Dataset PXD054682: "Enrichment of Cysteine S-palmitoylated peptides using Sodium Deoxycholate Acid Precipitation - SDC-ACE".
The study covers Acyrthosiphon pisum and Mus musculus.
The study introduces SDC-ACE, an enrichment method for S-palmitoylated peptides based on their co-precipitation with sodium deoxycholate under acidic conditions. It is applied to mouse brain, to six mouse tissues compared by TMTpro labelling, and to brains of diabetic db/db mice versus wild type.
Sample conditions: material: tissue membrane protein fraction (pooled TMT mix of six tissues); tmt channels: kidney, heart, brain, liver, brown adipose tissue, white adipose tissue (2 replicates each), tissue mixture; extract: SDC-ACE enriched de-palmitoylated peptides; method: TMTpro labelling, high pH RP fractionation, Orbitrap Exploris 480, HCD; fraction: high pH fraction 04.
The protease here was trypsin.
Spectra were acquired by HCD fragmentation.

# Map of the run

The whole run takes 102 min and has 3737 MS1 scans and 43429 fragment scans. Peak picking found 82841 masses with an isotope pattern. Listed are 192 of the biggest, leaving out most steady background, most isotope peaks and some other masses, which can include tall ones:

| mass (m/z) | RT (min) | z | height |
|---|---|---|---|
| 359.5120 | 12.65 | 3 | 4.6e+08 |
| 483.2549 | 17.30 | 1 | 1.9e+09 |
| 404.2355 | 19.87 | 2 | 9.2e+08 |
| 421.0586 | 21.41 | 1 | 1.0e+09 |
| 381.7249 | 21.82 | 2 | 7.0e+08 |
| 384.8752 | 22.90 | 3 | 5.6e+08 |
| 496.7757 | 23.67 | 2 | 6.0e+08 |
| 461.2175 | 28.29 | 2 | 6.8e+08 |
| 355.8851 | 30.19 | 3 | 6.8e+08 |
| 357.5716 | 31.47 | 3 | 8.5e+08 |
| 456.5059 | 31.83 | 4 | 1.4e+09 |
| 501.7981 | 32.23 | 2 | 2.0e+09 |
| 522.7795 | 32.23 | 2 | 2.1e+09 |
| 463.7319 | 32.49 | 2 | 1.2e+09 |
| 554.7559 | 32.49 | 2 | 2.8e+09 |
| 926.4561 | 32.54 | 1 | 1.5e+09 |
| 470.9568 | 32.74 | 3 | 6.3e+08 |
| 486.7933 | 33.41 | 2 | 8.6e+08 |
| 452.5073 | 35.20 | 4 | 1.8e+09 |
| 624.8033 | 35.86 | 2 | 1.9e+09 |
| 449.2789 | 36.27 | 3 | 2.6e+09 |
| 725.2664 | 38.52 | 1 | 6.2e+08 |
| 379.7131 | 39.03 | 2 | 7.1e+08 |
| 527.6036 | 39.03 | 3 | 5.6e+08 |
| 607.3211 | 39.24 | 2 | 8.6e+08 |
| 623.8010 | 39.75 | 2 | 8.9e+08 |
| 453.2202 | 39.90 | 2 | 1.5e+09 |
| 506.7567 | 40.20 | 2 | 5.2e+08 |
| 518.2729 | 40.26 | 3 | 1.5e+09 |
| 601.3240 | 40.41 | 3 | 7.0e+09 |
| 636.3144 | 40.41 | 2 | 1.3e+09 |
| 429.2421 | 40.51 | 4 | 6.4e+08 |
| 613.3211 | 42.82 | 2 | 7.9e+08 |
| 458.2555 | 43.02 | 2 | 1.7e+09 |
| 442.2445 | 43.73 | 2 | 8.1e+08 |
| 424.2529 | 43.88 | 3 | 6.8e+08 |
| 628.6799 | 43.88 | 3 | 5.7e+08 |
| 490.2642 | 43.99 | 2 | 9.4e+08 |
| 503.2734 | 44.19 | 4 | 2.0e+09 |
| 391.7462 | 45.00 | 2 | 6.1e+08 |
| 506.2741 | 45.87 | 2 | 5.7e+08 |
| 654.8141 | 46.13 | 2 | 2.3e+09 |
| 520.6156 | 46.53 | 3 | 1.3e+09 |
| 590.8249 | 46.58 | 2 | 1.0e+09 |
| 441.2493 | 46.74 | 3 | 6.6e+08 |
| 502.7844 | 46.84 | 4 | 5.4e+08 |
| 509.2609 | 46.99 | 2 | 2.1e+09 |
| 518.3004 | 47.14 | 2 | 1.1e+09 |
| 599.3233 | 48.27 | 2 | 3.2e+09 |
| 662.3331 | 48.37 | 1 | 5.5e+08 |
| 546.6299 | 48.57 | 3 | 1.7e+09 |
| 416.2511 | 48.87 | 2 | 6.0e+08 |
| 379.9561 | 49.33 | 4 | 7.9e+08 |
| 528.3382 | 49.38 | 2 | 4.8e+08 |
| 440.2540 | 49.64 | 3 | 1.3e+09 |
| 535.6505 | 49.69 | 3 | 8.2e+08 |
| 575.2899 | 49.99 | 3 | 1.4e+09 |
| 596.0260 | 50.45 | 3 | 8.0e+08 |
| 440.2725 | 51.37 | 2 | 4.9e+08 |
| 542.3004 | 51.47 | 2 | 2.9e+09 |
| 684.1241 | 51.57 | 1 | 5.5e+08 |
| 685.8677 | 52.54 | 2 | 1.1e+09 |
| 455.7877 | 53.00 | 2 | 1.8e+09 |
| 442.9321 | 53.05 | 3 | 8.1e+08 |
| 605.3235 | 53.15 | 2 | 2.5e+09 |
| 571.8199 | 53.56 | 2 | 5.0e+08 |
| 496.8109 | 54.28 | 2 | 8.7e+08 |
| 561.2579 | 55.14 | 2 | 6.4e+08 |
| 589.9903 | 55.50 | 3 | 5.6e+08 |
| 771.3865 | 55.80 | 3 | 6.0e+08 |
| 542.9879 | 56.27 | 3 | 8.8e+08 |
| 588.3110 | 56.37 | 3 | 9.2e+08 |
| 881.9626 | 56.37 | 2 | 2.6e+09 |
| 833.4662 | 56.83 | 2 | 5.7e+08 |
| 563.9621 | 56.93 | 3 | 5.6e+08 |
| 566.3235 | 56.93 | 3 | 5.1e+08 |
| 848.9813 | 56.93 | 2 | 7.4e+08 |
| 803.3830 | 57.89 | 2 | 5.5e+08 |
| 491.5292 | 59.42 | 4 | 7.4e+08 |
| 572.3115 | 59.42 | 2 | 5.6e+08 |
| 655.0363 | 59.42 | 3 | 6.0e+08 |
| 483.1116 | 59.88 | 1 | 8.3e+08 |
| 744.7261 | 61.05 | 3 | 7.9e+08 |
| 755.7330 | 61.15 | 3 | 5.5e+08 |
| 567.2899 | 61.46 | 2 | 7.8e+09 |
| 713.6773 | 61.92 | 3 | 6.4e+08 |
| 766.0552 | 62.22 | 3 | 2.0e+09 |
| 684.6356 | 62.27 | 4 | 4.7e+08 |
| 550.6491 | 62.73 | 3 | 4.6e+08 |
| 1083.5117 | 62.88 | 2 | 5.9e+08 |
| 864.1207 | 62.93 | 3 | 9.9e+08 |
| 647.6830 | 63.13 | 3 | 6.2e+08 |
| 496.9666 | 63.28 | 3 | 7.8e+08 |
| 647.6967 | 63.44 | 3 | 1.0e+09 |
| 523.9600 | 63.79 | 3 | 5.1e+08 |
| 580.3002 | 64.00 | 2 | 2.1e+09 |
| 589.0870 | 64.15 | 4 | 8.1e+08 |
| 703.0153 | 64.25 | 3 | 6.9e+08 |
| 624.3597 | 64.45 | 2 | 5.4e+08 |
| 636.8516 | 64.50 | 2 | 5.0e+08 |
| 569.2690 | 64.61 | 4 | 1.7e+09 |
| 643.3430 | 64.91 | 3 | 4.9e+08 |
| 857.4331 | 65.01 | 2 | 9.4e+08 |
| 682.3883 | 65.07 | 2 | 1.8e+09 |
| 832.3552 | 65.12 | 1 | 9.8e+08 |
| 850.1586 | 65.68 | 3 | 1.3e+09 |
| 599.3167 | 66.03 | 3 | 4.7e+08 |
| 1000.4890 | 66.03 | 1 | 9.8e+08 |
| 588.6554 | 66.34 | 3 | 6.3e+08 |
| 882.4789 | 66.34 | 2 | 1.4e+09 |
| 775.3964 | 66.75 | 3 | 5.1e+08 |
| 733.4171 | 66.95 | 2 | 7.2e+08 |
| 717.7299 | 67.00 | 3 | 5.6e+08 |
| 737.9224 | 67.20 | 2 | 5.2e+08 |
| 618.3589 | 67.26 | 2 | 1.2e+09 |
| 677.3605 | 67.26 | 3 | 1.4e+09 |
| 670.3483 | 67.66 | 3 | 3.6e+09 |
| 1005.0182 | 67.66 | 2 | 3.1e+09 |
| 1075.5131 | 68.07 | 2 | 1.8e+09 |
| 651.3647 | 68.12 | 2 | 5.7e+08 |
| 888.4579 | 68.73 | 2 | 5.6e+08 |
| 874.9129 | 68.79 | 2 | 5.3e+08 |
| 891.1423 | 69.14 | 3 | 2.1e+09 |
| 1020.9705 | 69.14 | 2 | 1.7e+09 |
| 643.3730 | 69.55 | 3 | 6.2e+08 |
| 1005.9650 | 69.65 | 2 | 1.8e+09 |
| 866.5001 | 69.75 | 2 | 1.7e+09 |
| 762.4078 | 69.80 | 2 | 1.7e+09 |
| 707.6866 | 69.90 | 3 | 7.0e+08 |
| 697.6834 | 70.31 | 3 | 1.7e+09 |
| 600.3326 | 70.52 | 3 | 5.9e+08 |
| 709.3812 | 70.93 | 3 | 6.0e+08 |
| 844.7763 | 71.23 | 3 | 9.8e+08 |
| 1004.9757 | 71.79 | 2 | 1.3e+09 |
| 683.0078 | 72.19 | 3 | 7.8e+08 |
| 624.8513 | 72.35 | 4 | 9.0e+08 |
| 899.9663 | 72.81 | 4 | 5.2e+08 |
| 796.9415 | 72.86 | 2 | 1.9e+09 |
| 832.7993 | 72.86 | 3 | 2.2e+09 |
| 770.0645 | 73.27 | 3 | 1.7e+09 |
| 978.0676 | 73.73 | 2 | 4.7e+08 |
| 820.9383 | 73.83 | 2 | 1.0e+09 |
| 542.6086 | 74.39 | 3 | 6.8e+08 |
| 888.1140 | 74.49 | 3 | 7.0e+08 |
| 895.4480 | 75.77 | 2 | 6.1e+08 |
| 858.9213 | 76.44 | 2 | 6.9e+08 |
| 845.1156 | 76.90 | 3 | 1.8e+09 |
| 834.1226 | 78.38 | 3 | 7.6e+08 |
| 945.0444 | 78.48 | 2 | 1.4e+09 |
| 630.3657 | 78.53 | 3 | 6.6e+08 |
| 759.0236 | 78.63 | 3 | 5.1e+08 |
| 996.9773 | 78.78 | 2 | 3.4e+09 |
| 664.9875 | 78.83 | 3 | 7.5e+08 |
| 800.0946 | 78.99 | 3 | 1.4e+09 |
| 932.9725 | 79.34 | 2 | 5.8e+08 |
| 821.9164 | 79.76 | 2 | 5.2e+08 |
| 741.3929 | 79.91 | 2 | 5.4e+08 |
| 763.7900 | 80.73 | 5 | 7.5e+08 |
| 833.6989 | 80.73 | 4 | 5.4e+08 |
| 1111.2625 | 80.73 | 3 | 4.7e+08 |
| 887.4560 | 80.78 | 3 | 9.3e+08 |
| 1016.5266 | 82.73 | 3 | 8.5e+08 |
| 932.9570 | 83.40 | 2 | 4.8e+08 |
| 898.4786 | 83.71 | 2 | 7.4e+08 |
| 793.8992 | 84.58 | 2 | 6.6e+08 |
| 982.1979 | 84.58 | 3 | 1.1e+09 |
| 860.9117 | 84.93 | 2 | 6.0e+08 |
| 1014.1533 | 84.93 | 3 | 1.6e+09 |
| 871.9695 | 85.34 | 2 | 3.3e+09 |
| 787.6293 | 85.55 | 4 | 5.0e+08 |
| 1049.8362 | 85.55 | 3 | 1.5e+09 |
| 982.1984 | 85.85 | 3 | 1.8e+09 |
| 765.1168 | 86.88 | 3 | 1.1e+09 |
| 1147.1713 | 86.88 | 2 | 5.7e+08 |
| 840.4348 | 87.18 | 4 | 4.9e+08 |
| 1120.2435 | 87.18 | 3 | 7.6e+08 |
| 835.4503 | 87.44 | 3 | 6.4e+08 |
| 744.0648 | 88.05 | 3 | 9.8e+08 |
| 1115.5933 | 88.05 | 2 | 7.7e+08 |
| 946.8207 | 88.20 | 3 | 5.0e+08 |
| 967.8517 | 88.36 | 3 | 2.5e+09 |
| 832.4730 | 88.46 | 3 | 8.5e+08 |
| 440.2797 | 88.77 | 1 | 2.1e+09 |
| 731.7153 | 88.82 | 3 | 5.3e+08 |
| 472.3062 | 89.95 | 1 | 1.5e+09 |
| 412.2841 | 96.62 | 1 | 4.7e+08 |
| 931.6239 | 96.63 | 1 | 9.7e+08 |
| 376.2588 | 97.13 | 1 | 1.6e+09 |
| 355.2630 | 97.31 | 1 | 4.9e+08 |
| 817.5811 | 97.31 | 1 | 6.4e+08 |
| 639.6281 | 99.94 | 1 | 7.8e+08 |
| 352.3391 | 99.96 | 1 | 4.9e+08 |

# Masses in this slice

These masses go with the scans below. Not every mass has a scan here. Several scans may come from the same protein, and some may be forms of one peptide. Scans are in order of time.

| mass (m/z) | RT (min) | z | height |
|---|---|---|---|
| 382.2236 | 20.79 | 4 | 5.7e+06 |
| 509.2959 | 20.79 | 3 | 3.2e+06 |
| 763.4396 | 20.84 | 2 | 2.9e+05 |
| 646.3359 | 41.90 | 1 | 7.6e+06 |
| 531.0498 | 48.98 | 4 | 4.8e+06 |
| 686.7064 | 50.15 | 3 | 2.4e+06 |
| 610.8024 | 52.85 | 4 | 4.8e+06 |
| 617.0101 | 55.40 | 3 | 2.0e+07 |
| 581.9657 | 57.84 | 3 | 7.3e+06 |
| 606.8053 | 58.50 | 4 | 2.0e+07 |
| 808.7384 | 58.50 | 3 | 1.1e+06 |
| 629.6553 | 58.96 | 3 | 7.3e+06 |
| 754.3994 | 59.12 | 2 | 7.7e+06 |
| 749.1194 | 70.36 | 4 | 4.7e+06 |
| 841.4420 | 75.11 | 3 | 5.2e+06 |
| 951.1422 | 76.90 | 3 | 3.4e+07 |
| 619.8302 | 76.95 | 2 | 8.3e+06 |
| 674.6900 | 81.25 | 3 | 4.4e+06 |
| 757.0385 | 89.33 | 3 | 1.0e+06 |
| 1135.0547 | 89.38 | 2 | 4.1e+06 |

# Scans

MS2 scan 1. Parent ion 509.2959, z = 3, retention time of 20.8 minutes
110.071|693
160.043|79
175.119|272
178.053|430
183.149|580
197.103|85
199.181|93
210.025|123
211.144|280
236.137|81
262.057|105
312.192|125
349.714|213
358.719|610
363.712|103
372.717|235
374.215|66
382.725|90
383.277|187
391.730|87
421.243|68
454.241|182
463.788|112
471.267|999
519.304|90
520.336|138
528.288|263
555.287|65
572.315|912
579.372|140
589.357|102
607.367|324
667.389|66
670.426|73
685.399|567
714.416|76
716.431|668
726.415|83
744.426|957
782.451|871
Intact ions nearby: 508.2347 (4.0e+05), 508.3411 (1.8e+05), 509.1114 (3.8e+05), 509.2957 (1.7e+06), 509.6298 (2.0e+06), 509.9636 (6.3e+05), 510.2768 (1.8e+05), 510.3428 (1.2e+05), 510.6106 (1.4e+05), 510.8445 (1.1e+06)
Peptide: IIRHSHPLTPAQR - confident, 99%
Peak assignments:
110.071|693 = H immonium
160.043|79 = ?
175.119|272 = y1
178.053|430 = ?
183.149|580 = PL-CO internal
197.103|85 = ?
199.181|93 = a2
210.025|123 = ?
211.144|280 = PL internal
236.137|81 = y4(2+)
262.057|105 = ?
312.192|125 = PLT internal
349.714|213 = ?
358.719|610 = ?
363.712|103 = b6-H2O(2+)
372.717|235 = b6(2+)
374.215|66 = y3
382.725|90 = y7-H2O(2+)
383.277|187 = b3
391.730|87 = y7(2+)
421.243|68 = b7(2+)
454.241|182 = y4-NH3
463.788|112 = ?
471.267|999 = y4
519.304|90 = b9-H2O(2+)
520.336|138 = b4
528.288|263 = ?
555.287|65 = y5-NH3
572.315|912 = y5
579.372|140 = a5
589.357|102 = b5-H2O
607.367|324 = b5
667.389|66 = y6-H2O
670.426|73 = ?
685.399|567 = y6
714.416|76 = ?
716.431|668 = a6
726.415|83 = b6-H2O
744.426|957 = b6
782.451|871 = y7

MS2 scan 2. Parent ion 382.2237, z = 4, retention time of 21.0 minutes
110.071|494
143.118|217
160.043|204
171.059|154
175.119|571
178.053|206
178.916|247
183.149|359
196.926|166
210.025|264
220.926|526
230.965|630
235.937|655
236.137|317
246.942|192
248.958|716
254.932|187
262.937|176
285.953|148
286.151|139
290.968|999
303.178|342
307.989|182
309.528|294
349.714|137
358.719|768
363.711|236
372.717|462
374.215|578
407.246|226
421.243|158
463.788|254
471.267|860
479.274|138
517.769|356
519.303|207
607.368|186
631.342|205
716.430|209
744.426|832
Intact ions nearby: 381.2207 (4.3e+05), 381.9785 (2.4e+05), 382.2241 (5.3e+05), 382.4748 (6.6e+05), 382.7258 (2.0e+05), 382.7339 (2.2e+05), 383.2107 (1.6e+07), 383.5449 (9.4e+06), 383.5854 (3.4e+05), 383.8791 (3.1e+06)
Same neutral mass as scan 1, in a different charge state and at about the same time. The peaks in common include that scan's b5, b6, b6(2+), b7(2+), y1, y3, y4 and y4(2+).
Peptide: IIRHSHPLTPAQR - confident, 99%
Peak assignments:
110.071|494 = H immonium
143.118|217 = ?
160.043|204 = ?
171.059|154 = ?
175.119|571 = y1
178.053|206 = ?
178.916|247 = ?
183.149|359 = ?
196.926|166 = ?
210.025|264 = ?
220.926|526 = ?
230.965|630 = ?
235.937|655 = ?
236.137|317 = y4(2+)
246.942|192 = ?
248.958|716 = ?
254.932|187 = ?
262.937|176 = ?
285.953|148 = ?
286.151|139 = y2-NH3
290.968|999 = ?
303.178|342 = y2
307.989|182 = ?
309.528|294 = ?
349.714|137 = ?
358.719|768 = ?
363.711|236 = b6-H2O(2+)
372.717|462 = b6(2+)
374.215|578 = y3
407.246|226 = ?
421.243|158 = b7(2+)
463.788|254 = ?
471.267|860 = y4
479.274|138 = ?
517.769|356 = ?
519.303|207 = b9-H2O(2+)
607.368|186 = b5
631.342|205 = ?
716.430|209 = a6
744.426|832 = b6

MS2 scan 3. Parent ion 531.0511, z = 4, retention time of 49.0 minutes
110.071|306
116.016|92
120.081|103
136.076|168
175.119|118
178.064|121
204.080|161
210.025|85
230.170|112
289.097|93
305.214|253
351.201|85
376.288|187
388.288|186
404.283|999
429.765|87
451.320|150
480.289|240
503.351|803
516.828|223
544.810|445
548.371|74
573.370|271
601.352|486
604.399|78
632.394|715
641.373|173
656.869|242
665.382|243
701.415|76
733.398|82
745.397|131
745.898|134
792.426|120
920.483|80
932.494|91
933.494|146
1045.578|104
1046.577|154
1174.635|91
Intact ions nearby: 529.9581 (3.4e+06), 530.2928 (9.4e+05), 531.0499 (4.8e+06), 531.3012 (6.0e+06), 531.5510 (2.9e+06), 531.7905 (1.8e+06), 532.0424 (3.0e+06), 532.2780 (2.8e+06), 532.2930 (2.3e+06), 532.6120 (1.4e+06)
Peptide: (tmtpro)-VVEC(cam)QLETHNRK(tmtpro) - confident, 99%
Peak assignments:
110.071|306 = H immonium
116.016|92 = ?
120.081|103 = ?
136.076|168 = ?
175.119|118 = ?
178.064|121 = ?
204.080|161 = ?
210.025|85 = ?
230.170|112 = ?
289.097|93 = C(cam)Q internal
305.214|253 = tag ion
351.201|85 = ?
376.288|187 = a1
388.288|186 = ?
404.283|999 = b1
429.765|87 = y4(2+)
451.320|150 = y1
480.289|240 = y5(2+)
503.351|803 = b2
516.828|223 = ?
544.810|445 = y6(2+)
548.371|74 = ?
573.370|271 = ?
601.352|486 = y7(2+)
604.399|78 = a3
632.394|715 = b3
641.373|173 = ?
656.869|242 = y8-NH3(2+)
665.382|243 = y8(2+)
701.415|76 = ?
733.398|82 = ?
745.397|131 = y9(2+)
745.898|134 = y9(2+) isotope
792.426|120 = b4
920.483|80 = b5
932.494|91 = ?
933.494|146 = ?
1045.578|104 = ?
1046.577|154 = ?
1174.635|91 = ?

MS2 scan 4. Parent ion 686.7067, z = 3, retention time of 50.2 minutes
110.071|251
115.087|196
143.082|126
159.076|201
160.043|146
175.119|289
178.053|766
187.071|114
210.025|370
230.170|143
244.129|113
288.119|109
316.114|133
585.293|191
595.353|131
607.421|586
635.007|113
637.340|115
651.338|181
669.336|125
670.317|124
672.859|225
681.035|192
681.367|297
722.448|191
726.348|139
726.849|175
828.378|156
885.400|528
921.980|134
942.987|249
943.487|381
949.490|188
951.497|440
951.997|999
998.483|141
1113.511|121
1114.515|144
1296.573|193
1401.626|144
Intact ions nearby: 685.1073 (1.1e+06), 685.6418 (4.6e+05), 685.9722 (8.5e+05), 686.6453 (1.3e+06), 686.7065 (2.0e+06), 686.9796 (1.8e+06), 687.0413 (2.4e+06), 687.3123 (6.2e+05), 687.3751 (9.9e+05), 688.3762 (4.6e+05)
Peptide: (tmtpro)-GAFC(cam)EVRPDDK(tmtpro)R - fairly confident, 90%
Peak assignments:
110.071|251 = ?
115.087|196 = ?
143.082|126 = ?
159.076|201 = ?
160.043|146 = ?
175.119|289 = y1
178.053|766 = ?
187.071|114 = ?
210.025|370 = ?
230.170|143 = ?
244.129|113 = ?
288.119|109 = ?
316.114|133 = ?
585.293|191 = ?
595.353|131 = y7(2+)
607.421|586 = y2
635.007|113 = ?
637.340|115 = ?
651.338|181 = ?
669.336|125 = ?
670.317|124 = ?
672.859|225 = ?
681.035|192 = precursor-NH3(3+)
681.367|297 = precursor-NH3(3+) isotope
722.448|191 = y3
726.348|139 = b10(2+)
726.849|175 = b10(2+) isotope
828.378|156 = ?
885.400|528 = ?
921.980|134 = ?
942.987|249 = ?
943.487|381 = ?
949.490|188 = ?
951.497|440 = ?
951.997|999 = ?
998.483|141 = ?
1113.511|121 = ?
1114.515|144 = ?
1296.573|193 = ?
1401.626|144 = ?

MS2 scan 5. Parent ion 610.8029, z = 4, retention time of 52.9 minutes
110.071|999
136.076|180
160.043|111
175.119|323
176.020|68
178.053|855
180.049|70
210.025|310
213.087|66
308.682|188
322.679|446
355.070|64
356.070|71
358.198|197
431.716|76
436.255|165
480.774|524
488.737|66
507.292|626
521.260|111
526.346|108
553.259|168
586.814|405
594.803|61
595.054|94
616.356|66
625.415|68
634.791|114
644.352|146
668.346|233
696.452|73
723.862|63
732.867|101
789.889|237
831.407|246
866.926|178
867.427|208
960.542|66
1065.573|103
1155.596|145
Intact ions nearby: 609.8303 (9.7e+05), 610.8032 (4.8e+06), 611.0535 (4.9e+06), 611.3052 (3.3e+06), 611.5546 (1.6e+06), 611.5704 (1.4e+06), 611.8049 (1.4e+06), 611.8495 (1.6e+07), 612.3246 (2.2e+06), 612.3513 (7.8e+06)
Peptide: (tmtpro)-MAHAM(ox)NEYPDSC(cam)AVLVRR - confident, 99%
Peak assignments:
110.071|999 = H immonium
136.076|180 = Y immonium
160.043|111 = ?
175.119|323 = y1
176.020|68 = ?
178.053|855 = ?
180.049|70 = ?
210.025|310 = ?
213.087|66 = PD internal
308.682|188 = ?
322.679|446 = b3(2+)
355.070|64 = ?
356.070|71 = ?
358.198|197 = b4(2+)
431.716|76 = b5(2+)
436.255|165 = b1
480.774|524 = y8(2+)
488.737|66 = b6(2+)
507.292|626 = b2
521.260|111 = ?
526.346|108 = y4-NH3
553.259|168 = b7(2+)
586.814|405 = y10(2+)
594.803|61 = precursor-CH4SO(4+)
595.054|94 = precursor-CH4SO(4+) isotope
616.356|66 = a3
625.415|68 = y5-NH3
634.791|114 = b8(2+)
644.352|146 = b3
668.346|233 = y11(2+)
696.452|73 = y6-NH3
723.862|63 = y12-H2O(2+)
732.867|101 = y12(2+)
789.889|237 = y13(2+)
831.407|246 = ?
866.926|178 = ?
867.427|208 = ?
960.542|66 = y8
1065.573|103 = ?
1155.596|145 = y10-NH3

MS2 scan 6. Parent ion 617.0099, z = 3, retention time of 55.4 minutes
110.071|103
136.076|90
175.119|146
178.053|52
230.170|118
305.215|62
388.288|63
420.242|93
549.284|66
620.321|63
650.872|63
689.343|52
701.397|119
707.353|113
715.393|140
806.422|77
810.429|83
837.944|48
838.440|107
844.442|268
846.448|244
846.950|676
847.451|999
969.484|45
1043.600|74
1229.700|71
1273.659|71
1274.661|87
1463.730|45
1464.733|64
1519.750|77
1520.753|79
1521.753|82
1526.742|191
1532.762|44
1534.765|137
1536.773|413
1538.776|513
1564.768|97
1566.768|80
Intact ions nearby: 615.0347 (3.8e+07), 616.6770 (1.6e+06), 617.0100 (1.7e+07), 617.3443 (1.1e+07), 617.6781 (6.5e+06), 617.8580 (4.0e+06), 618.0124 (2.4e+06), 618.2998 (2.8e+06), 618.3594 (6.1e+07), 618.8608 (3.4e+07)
Peptide: (tmtpro)-DEASVYK(tmtpro)IC(cam)R - confident, 99%
Peak assignments:
110.071|103 = ?
136.076|90 = Y immonium
175.119|146 = y1
178.053|52 = ?
230.170|118 = ?
305.215|62 = tag ion
388.288|63 = ?
420.242|93 = b1
549.284|66 = b2
620.321|63 = b3
650.872|63 = y8(2+)
689.343|52 = b4-H2O
701.397|119 = b7(2+)
707.353|113 = b4
715.393|140 = y9(2+)
806.422|77 = b5
810.429|83 = ?
837.944|48 = ?
838.440|107 = ?
844.442|268 = ?
846.448|244 = ?
846.950|676 = ?
847.451|999 = ?
969.484|45 = b6
1043.600|74 = y5
1229.700|71 = y7
1273.659|71 = ?
1274.661|87 = ?
1463.730|45 = ?
1464.733|64 = ?
1519.750|77 = ?
1520.753|79 = ?
1521.753|82 = ?
1526.742|191 = ?
1532.762|44 = ?
1534.765|137 = ?
1536.773|413 = ?
1538.776|513 = ?
1564.768|97 = ?
1566.768|80 = ?

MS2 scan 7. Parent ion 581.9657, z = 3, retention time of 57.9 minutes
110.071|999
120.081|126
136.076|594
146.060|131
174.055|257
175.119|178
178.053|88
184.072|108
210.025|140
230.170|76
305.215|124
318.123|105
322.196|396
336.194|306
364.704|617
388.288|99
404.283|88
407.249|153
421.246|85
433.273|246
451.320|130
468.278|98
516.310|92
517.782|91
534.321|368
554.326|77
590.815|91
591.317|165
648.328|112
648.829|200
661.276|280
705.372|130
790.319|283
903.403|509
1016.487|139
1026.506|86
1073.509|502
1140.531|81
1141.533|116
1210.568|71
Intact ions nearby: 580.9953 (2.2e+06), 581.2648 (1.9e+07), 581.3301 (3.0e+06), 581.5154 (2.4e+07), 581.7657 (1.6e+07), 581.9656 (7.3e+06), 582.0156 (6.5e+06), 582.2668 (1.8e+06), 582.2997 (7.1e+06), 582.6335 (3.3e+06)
Peptide: (tmtpro)-QTHGILEYYC(cam)R - confident, 99%
Peak assignments:
110.071|999 = H immonium
120.081|126 = ?
136.076|594 = Y immonium
146.060|131 = ?
174.055|257 = ?
175.119|178 = y1
178.053|88 = ?
184.072|108 = ?
210.025|140 = ?
230.170|76 = ?
305.215|124 = tag ion
318.123|105 = y2-NH3
322.196|396 = ?
336.194|306 = b3(2+)
364.704|617 = b4(2+)
388.288|99 = ?
404.283|88 = ?
407.249|153 = ?
421.246|85 = b5(2+)
433.273|246 = b1
451.320|130 = ?
468.278|98 = ?
516.310|92 = b2-H2O
517.782|91 = ?
534.321|368 = b2
554.326|77 = ?
590.815|91 = ?
591.317|165 = ?
648.328|112 = ?
648.829|200 = ?
661.276|280 = y4
705.372|130 = b9(2+)
790.319|283 = y5
903.403|509 = y6
1016.487|139 = y7
1026.506|86 = ?
1073.509|502 = y8
1140.531|81 = ?
1141.533|116 = ?
1210.568|71 = y9

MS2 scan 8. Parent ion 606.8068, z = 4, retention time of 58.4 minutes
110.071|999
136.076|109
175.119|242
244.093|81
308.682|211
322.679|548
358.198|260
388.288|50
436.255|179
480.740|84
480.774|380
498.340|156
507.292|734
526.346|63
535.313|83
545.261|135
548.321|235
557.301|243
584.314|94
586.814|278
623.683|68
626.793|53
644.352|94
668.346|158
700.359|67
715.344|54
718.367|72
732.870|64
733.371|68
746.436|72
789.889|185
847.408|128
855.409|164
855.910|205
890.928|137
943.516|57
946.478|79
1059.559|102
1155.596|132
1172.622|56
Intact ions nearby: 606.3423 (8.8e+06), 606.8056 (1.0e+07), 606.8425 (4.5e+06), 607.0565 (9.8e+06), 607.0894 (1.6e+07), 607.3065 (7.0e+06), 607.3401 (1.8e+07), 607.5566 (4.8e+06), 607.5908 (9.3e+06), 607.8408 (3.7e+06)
Against scan 5, this peptide measures about 15.98 Da lighter. The peaks in common include that scan's b3(2+), b4(2+), y1, y8(2+), y10(2+), y11(2+), y12(2+) and y13(2+). Shifted by that mass, divided by the ion's charge: scan 5's b6(2+) to 480.740, b7(2+) to 545.261, b8(2+) to 626.793.
Peptide: (tmtpro)-MAHAMNEYPDSC(cam)AVLVRR - confident, 99%
Peak assignments:
110.071|999 = H immonium
136.076|109 = Y immonium
175.119|242 = y1
244.093|81 = NE internal
308.682|211 = ?
322.679|548 = b3(2+)
358.198|260 = b4(2+)
388.288|50 = ?
436.255|179 = b1
480.740|84 = b6(2+)
480.774|380 = y8(2+)
498.340|156 = ?
507.292|734 = b2
526.346|63 = y4-NH3
535.313|83 = ?
545.261|135 = b7(2+)
548.321|235 = ?
557.301|243 = ?
584.314|94 = ?
586.814|278 = y10(2+)
623.683|68 = ?
626.793|53 = b8(2+)
644.352|94 = b3
668.346|158 = y11(2+)
700.359|67 = ?
715.344|54 = ?
718.367|72 = ?
732.870|64 = y12(2+)
733.371|68 = y12(2+) isotope
746.436|72 = ?
789.889|185 = y13(2+)
847.408|128 = ?
855.409|164 = y14(2+)
855.910|205 = y14(2+) isotope
890.928|137 = y15(2+)
943.516|57 = y8-NH3
946.478|79 = ?
1059.559|102 = ?
1155.596|132 = y10-NH3
1172.622|56 = y10

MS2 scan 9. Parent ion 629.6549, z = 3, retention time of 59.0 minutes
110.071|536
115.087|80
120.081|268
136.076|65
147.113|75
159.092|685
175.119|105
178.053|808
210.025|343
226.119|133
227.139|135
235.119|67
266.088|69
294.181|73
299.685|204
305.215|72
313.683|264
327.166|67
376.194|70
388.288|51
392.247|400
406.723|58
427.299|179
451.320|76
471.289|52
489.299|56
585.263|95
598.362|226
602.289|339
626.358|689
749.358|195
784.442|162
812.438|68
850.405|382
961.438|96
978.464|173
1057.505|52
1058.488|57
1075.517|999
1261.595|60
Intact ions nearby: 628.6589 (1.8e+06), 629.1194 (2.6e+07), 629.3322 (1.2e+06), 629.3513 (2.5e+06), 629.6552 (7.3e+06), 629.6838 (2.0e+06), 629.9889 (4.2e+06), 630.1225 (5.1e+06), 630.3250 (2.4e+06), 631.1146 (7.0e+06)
Peptide: (tmtpro)-SPHWPQTFPENSR - confident, 99%
Peak assignments:
110.071|536 = H immonium
115.087|80 = ?
120.081|268 = F immonium
136.076|65 = ?
147.113|75 = ?
159.092|685 = W immonium
175.119|105 = y1
178.053|808 = ?
210.025|343 = ?
226.119|133 = PQ internal
227.139|135 = ?
235.119|67 = PH internal
266.088|69 = ?
294.181|73 = ?
299.685|204 = ?
305.215|72 = tag ion
313.683|264 = b3(2+)
327.166|67 = PQT internal
376.194|70 = y3
388.288|51 = ?
392.247|400 = b1
406.723|58 = b4(2+)
427.299|179 = ?
451.320|76 = ?
471.289|52 = b2-H2O
489.299|56 = b2
585.263|95 = y5-NH3
598.362|226 = a3
602.289|339 = y5
626.358|689 = b3
749.358|195 = y6
784.442|162 = a4
812.438|68 = b4
850.405|382 = y7
961.438|96 = y8-NH3
978.464|173 = y8
1057.505|52 = y9-H2O
1058.488|57 = y9-NH3
1075.517|999 = y9
1261.595|60 = y10

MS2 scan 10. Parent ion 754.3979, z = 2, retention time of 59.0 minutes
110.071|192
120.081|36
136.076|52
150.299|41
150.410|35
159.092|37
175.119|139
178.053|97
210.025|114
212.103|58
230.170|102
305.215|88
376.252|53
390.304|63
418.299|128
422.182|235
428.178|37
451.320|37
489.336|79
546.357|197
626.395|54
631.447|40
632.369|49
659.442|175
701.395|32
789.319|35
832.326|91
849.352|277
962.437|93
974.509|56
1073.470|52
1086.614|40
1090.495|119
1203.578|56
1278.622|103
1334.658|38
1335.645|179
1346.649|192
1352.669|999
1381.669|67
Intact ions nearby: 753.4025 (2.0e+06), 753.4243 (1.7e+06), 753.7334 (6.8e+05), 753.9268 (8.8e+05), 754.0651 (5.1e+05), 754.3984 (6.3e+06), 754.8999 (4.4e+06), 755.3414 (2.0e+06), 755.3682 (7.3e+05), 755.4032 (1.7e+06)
Peptide: (tmtpro)-LQLPSQDC(cam)SR - confident, 99%
Peak assignments:
110.071|192 = ?
120.081|36 = ?
136.076|52 = ?
150.299|41 = ?
150.410|35 = ?
159.092|37 = ?
175.119|139 = y1
178.053|97 = ?
210.025|114 = ?
212.103|58 = ?
230.170|102 = ?
305.215|88 = tag ion
376.252|53 = ?
390.304|63 = a1
418.299|128 = b1
422.182|235 = y3
428.178|37 = PSQD internal
451.320|37 = ?
489.336|79 = ?
546.357|197 = b2
626.395|54 = ?
631.447|40 = a3
632.369|49 = ?
659.442|175 = b3
701.395|32 = ?
789.319|35 = ?
832.326|91 = y7-NH3
849.352|277 = y7
962.437|93 = y8
974.509|56 = ?
1073.470|52 = y9-NH3
1086.614|40 = b7
1090.495|119 = y9
1203.578|56 = ?
1278.622|103 = ?
1334.658|38 = ?
1335.645|179 = ?
1346.649|192 = ?
1352.669|999 = ?
1381.669|67 = ?

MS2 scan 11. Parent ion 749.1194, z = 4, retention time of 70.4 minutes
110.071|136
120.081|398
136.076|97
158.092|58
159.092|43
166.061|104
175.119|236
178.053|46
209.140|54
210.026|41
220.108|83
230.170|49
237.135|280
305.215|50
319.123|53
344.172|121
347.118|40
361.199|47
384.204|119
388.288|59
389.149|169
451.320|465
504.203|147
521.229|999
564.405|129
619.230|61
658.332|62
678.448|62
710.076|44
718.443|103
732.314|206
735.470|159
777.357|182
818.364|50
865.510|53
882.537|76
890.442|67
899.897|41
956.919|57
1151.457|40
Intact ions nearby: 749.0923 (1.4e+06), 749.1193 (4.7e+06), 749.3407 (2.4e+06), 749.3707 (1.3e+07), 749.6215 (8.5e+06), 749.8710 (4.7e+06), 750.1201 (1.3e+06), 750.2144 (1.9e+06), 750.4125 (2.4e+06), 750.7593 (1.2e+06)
Peptide: VHFTYEIADC(cam)NREYNQAFGNLK(tmtpro) - confident, 99%
Peak assignments:
110.071|136 = H immonium
120.081|398 = F immonium
136.076|97 = Y immonium
158.092|58 = ?
159.092|43 = ?
166.061|104 = ?
175.119|236 = ?
178.053|46 = ?
209.140|54 = a2
210.026|41 = ?
220.108|83 = ?
230.170|49 = ?
237.135|280 = b2
305.215|50 = tag ion
319.123|53 = ?
344.172|121 = ?
347.118|40 = ?
361.199|47 = ?
384.204|119 = b3
388.288|59 = ?
389.149|169 = ?
451.320|465 = y1
504.203|147 = ?
521.229|999 = ?
564.405|129 = y2
619.230|61 = ?
658.332|62 = ?
678.448|62 = y3
710.076|44 = ?
718.443|103 = y4-NH3
732.314|206 = ?
735.470|159 = y4
777.357|182 = b6
818.364|50 = b13(2+)
865.510|53 = y5-NH3
882.537|76 = y5
890.442|67 = b7
899.897|41 = b14(2+)
956.919|57 = b15(2+)
1151.457|40 = ?

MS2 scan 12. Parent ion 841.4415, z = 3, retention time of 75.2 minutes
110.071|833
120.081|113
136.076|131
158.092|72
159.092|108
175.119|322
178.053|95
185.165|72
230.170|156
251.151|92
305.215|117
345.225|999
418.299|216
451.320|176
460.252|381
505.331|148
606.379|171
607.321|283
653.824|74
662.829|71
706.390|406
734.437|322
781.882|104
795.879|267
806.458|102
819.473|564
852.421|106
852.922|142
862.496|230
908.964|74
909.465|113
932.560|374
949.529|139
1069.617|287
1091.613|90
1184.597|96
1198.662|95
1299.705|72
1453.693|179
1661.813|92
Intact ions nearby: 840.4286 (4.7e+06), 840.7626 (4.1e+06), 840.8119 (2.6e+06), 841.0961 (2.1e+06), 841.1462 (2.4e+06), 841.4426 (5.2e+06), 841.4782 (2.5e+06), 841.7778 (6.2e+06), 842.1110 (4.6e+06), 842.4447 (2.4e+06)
Peptide: (tmtpro)-LSTQQSC(cam)NTEHLIVFN(deam)GIR - confident, 99%
Peak assignments:
110.071|833 = H immonium
120.081|113 = F immonium
136.076|131 = ?
158.092|72 = y1-NH3
159.092|108 = ?
175.119|322 = y1
178.053|95 = ?
185.165|72 = ?
230.170|156 = ?
251.151|92 = HL internal
305.215|117 = tag ion
345.225|999 = y3
418.299|216 = b1
451.320|176 = ?
460.252|381 = y4
505.331|148 = b2
606.379|171 = b3
607.321|283 = y5
653.824|74 = ?
662.829|71 = ?
706.390|406 = y6
734.437|322 = b4
781.882|104 = ?
795.879|267 = b11(2+)
806.458|102 = ?
819.473|564 = y7
852.421|106 = b12(2+)
852.922|142 = b12(2+) isotope
862.496|230 = b5
908.964|74 = b13(2+)
909.465|113 = b13(2+) isotope
932.560|374 = y8
949.529|139 = b6
1069.617|287 = y9
1091.613|90 = ?
1184.597|96 = ?
1198.662|95 = y10
1299.705|72 = y11
1453.693|179 = b10
1661.813|92 = ?

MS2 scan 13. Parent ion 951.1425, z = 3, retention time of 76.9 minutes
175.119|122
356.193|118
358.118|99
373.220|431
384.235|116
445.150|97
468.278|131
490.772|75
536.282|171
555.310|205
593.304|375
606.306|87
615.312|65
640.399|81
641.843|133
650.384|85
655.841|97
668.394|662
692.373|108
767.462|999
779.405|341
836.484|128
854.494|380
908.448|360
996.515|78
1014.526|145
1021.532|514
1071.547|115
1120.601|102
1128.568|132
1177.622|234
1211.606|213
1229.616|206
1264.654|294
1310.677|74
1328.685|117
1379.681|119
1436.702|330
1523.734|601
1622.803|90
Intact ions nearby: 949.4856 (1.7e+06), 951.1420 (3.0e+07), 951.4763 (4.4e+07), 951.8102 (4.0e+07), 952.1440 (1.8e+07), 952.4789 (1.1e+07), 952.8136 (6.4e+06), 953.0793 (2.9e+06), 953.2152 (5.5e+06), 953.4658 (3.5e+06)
Peptide: (tmtpro)-YSIVSC(cam)GGTVSGDSGVIESVGYPTR - confident, 99%
Peak assignments:
175.119|122 = y1
356.193|118 = y3-NH3
358.118|99 = ?
373.220|431 = y3
384.235|116 = ?
445.150|97 = ?
468.278|131 = b1
490.772|75 = ?
536.282|171 = y4
555.310|205 = b2
593.304|375 = y5
606.306|87 = ?
615.312|65 = ?
640.399|81 = a3
641.843|133 = ?
650.384|85 = b3-H2O
655.841|97 = ?
668.394|662 = b3
692.373|108 = y6
767.462|999 = b4
779.405|341 = y7
836.484|128 = b5-H2O
854.494|380 = b5
908.448|360 = y8
996.515|78 = b6-H2O
1014.526|145 = b6
1021.532|514 = y9
1071.547|115 = b7
1120.601|102 = y10
1128.568|132 = b8
1177.622|234 = y11
1211.606|213 = b9-H2O
1229.616|206 = b9
1264.654|294 = y12
1310.677|74 = b10-H2O
1328.685|117 = b10
1379.681|119 = y13
1436.702|330 = y14
1523.734|601 = y15
1622.803|90 = y16

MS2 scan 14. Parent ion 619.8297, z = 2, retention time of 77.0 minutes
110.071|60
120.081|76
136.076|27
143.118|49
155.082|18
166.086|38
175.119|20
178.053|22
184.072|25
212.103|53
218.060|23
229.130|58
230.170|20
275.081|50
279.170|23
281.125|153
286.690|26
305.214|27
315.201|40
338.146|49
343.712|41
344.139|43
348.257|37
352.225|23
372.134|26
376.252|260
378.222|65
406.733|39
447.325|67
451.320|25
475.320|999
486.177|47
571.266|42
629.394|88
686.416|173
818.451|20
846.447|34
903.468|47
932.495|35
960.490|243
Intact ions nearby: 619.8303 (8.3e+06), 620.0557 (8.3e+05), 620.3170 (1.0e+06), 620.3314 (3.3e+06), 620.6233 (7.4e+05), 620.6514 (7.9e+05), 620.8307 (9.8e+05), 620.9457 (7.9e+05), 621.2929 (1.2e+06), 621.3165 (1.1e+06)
Peptide: (tmtpro)-AVPGGC(cam)GGIF - confident, 99%
Peak assignments:
110.071|60 = ?
120.081|76 = F immonium
136.076|27 = ?
143.118|49 = ?
155.082|18 = PG internal
166.086|38 = y1
175.119|20 = ?
178.053|22 = ?
184.072|25 = ?
212.103|53 = PGG internal
218.060|23 = GC(cam) internal
229.130|58 = ?
230.170|20 = ?
275.081|50 = GGC(cam) internal
279.170|23 = y2
281.125|153 = ?
286.690|26 = ?
305.214|27 = tag ion
315.201|40 = ?
338.146|49 = ?
343.712|41 = ?
344.139|43 = ?
348.257|37 = a1
352.225|23 = ?
372.134|26 = PGGC(cam) internal
376.252|260 = b1
378.222|65 = ?
406.733|39 = ?
447.325|67 = a2
451.320|25 = ?
475.320|999 = b2
486.177|47 = PGGC(cam)GG internal
571.266|42 = ?
629.394|88 = b4
686.416|173 = b5
818.451|20 = a6
846.447|34 = b6
903.468|47 = b7
932.495|35 = a8
960.490|243 = b8

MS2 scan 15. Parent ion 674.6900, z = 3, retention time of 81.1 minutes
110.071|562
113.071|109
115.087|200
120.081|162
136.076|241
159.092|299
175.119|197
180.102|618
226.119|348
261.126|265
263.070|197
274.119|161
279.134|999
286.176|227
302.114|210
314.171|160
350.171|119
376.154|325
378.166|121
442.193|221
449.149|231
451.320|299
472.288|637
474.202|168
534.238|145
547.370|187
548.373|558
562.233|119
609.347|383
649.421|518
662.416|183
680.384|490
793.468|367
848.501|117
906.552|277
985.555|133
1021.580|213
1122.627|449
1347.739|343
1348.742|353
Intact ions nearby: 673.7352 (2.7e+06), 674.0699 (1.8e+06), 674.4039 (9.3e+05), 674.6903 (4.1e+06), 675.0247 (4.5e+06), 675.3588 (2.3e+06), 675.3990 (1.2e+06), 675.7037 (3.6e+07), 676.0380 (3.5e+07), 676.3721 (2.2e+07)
Peptide: IM(ox)DWLPQTDLLAHPSIR - confident, 99%
Peak assignments:
110.071|562 = H immonium
113.071|109 = ?
115.087|200 = ?
120.081|162 = ?
136.076|241 = ?
159.092|299 = W immonium
175.119|197 = y1
180.102|618 = ?
226.119|348 = PQ internal
261.126|265 = b2
263.070|197 = M(ox)D internal
274.119|161 = DW-CO internal
279.134|999 = ?
286.176|227 = ?
302.114|210 = DW internal
314.171|160 = ?
350.171|119 = ?
376.154|325 = b3
378.166|121 = ?
442.193|221 = PQTD internal
449.149|231 = M(ox)DW internal
451.320|299 = ?
472.288|637 = y4
474.202|168 = ?
534.238|145 = a4
547.370|187 = ?
548.373|558 = ?
562.233|119 = b4
609.347|383 = y5
649.421|518 = ?
662.416|183 = ?
680.384|490 = y6
793.468|367 = y7
848.501|117 = ?
906.552|277 = y8
985.555|133 = ?
1021.580|213 = y9
1122.627|449 = y10
1347.739|343 = y12
1348.742|353 = y12 isotope

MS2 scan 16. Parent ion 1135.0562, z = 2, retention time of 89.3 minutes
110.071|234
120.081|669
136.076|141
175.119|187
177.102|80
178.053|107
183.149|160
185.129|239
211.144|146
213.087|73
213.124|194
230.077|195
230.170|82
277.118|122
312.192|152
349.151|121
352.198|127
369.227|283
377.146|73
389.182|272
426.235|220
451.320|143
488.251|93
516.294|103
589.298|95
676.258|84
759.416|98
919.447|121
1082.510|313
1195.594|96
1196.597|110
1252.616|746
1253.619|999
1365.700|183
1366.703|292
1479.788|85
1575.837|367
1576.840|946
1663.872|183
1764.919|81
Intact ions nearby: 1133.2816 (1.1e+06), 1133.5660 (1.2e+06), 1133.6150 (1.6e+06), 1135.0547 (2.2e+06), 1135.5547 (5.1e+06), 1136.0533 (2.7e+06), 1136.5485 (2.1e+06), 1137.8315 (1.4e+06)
Peptide: DGGFETSPLIGIYC(cam)GSVFPPR - confident, 99%
Peak assignments:
110.071|234 = ?
120.081|669 = F immonium
136.076|141 = Y immonium
175.119|187 = y1
177.102|80 = ?
178.053|107 = ?
183.149|160 = PL-CO internal
185.129|239 = ?
211.144|146 = PL internal
213.087|73 = ?
213.124|194 = ?
230.077|195 = b3
230.170|82 = ?
277.118|122 = FE internal
312.192|152 = ?
349.151|121 = a4
352.198|127 = y3-NH3
369.227|283 = y3
377.146|73 = b4
389.182|272 = ?
426.235|220 = ?
451.320|143 = ?
488.251|93 = ?
516.294|103 = y4
589.298|95 = y10-H2O(2+)
676.258|84 = b7-H2O
759.416|98 = y7
919.447|121 = y8
1082.510|313 = y9
1195.594|96 = y10
1196.597|110 = y10 isotope
1252.616|746 = y11
1253.619|999 = y11 isotope
1365.700|183 = y12
1366.703|292 = y12 isotope
1479.788|85 = ?
1575.837|367 = y14
1576.840|946 = ?
1663.872|183 = ?
1764.919|81 = ?

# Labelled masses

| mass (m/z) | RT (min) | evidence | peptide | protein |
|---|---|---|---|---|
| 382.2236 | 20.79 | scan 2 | IIRHSHPLTPAQR | Ugt3a2 |
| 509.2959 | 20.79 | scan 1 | IIRHSHPLTPAQR | Ugt3a2 |
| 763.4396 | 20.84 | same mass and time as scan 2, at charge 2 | IIRHSHPLTPAQR | Ugt3a2 |
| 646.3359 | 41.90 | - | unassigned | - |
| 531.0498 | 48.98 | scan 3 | (tmtpro)-VVEC(cam)QLETHNRK(tmtpro) | Wnk1 |
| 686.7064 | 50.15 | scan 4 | (tmtpro)-GAFC(cam)EVRPDDK(tmtpro)R | Oga |
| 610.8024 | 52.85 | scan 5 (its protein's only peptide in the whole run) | (tmtpro)-MAHAM(ox)NEYPDSC(cam)AVLVRR | Apip (rests on one peptide) |
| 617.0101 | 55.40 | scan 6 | (tmtpro)-DEASVYK(tmtpro)IC(cam)R | Oga |
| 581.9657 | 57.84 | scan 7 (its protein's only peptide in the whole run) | (tmtpro)-QTHGILEYYC(cam)R | Ddx41 (rests on one peptide) |
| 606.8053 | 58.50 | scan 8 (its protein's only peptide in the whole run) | (tmtpro)-MAHAMNEYPDSC(cam)AVLVRR | Apip (rests on one peptide) |
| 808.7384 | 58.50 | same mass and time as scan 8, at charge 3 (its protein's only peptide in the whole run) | (tmtpro)-MAHAMNEYPDSC(cam)AVLVRR | Apip (rests on one peptide) |
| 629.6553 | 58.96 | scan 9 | (tmtpro)-SPHWPQTFPENSR | Cubn |
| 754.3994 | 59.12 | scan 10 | (tmtpro)-LQLPSQDC(cam)SR | Cubn |
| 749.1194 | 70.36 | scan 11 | VHFTYEIADC(cam)NREYNQAFGNLK(tmtpro) | Cubn |
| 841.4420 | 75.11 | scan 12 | (tmtpro)-LSTQQSC(cam)NTEHLIVFN(deam)GIR | Cubn |
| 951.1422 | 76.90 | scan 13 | (tmtpro)-YSIVSC(cam)GGTVSGDSGVIESVGYPTR | Cubn |
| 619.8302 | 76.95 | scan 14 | (tmtpro)-AVPGGC(cam)GGIF | Cubn |
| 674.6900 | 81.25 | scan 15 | IM(ox)DWLPQTDLLAHPSIR | Ugt3a2 |
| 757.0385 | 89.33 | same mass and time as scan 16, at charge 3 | DGGFETSPLIGIYC(cam)GSVFPPR | Cubn |
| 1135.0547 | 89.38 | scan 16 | DGGFETSPLIGIYC(cam)GSVFPPR | Cubn |

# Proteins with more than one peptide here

- Scans 1, 2 and 15: 2 peptides of UDP-glucuronosyltransferase 3A2 (Ugt3a2, Q8JZZ0). These scans cover residues 348-364 and 442-454 of its 523 residues.
- Scans 4 and 6: 2 peptides of Protein O-GlcNAcase (Oga, Q9EQQ9). These scans cover residues 724-733 and 875-886 of its 916 residues.
- Scans 9, 10, 11, 12, 13, 14 and 16: 7 peptides of Cubilin (Cubn, Q9JLB4). These scans cover residues 1111-1131, 1505-1514, 2331-2355, 2499-2517, 2818-2830, 3325-3334 and 3386-3407 of its 3623 residues.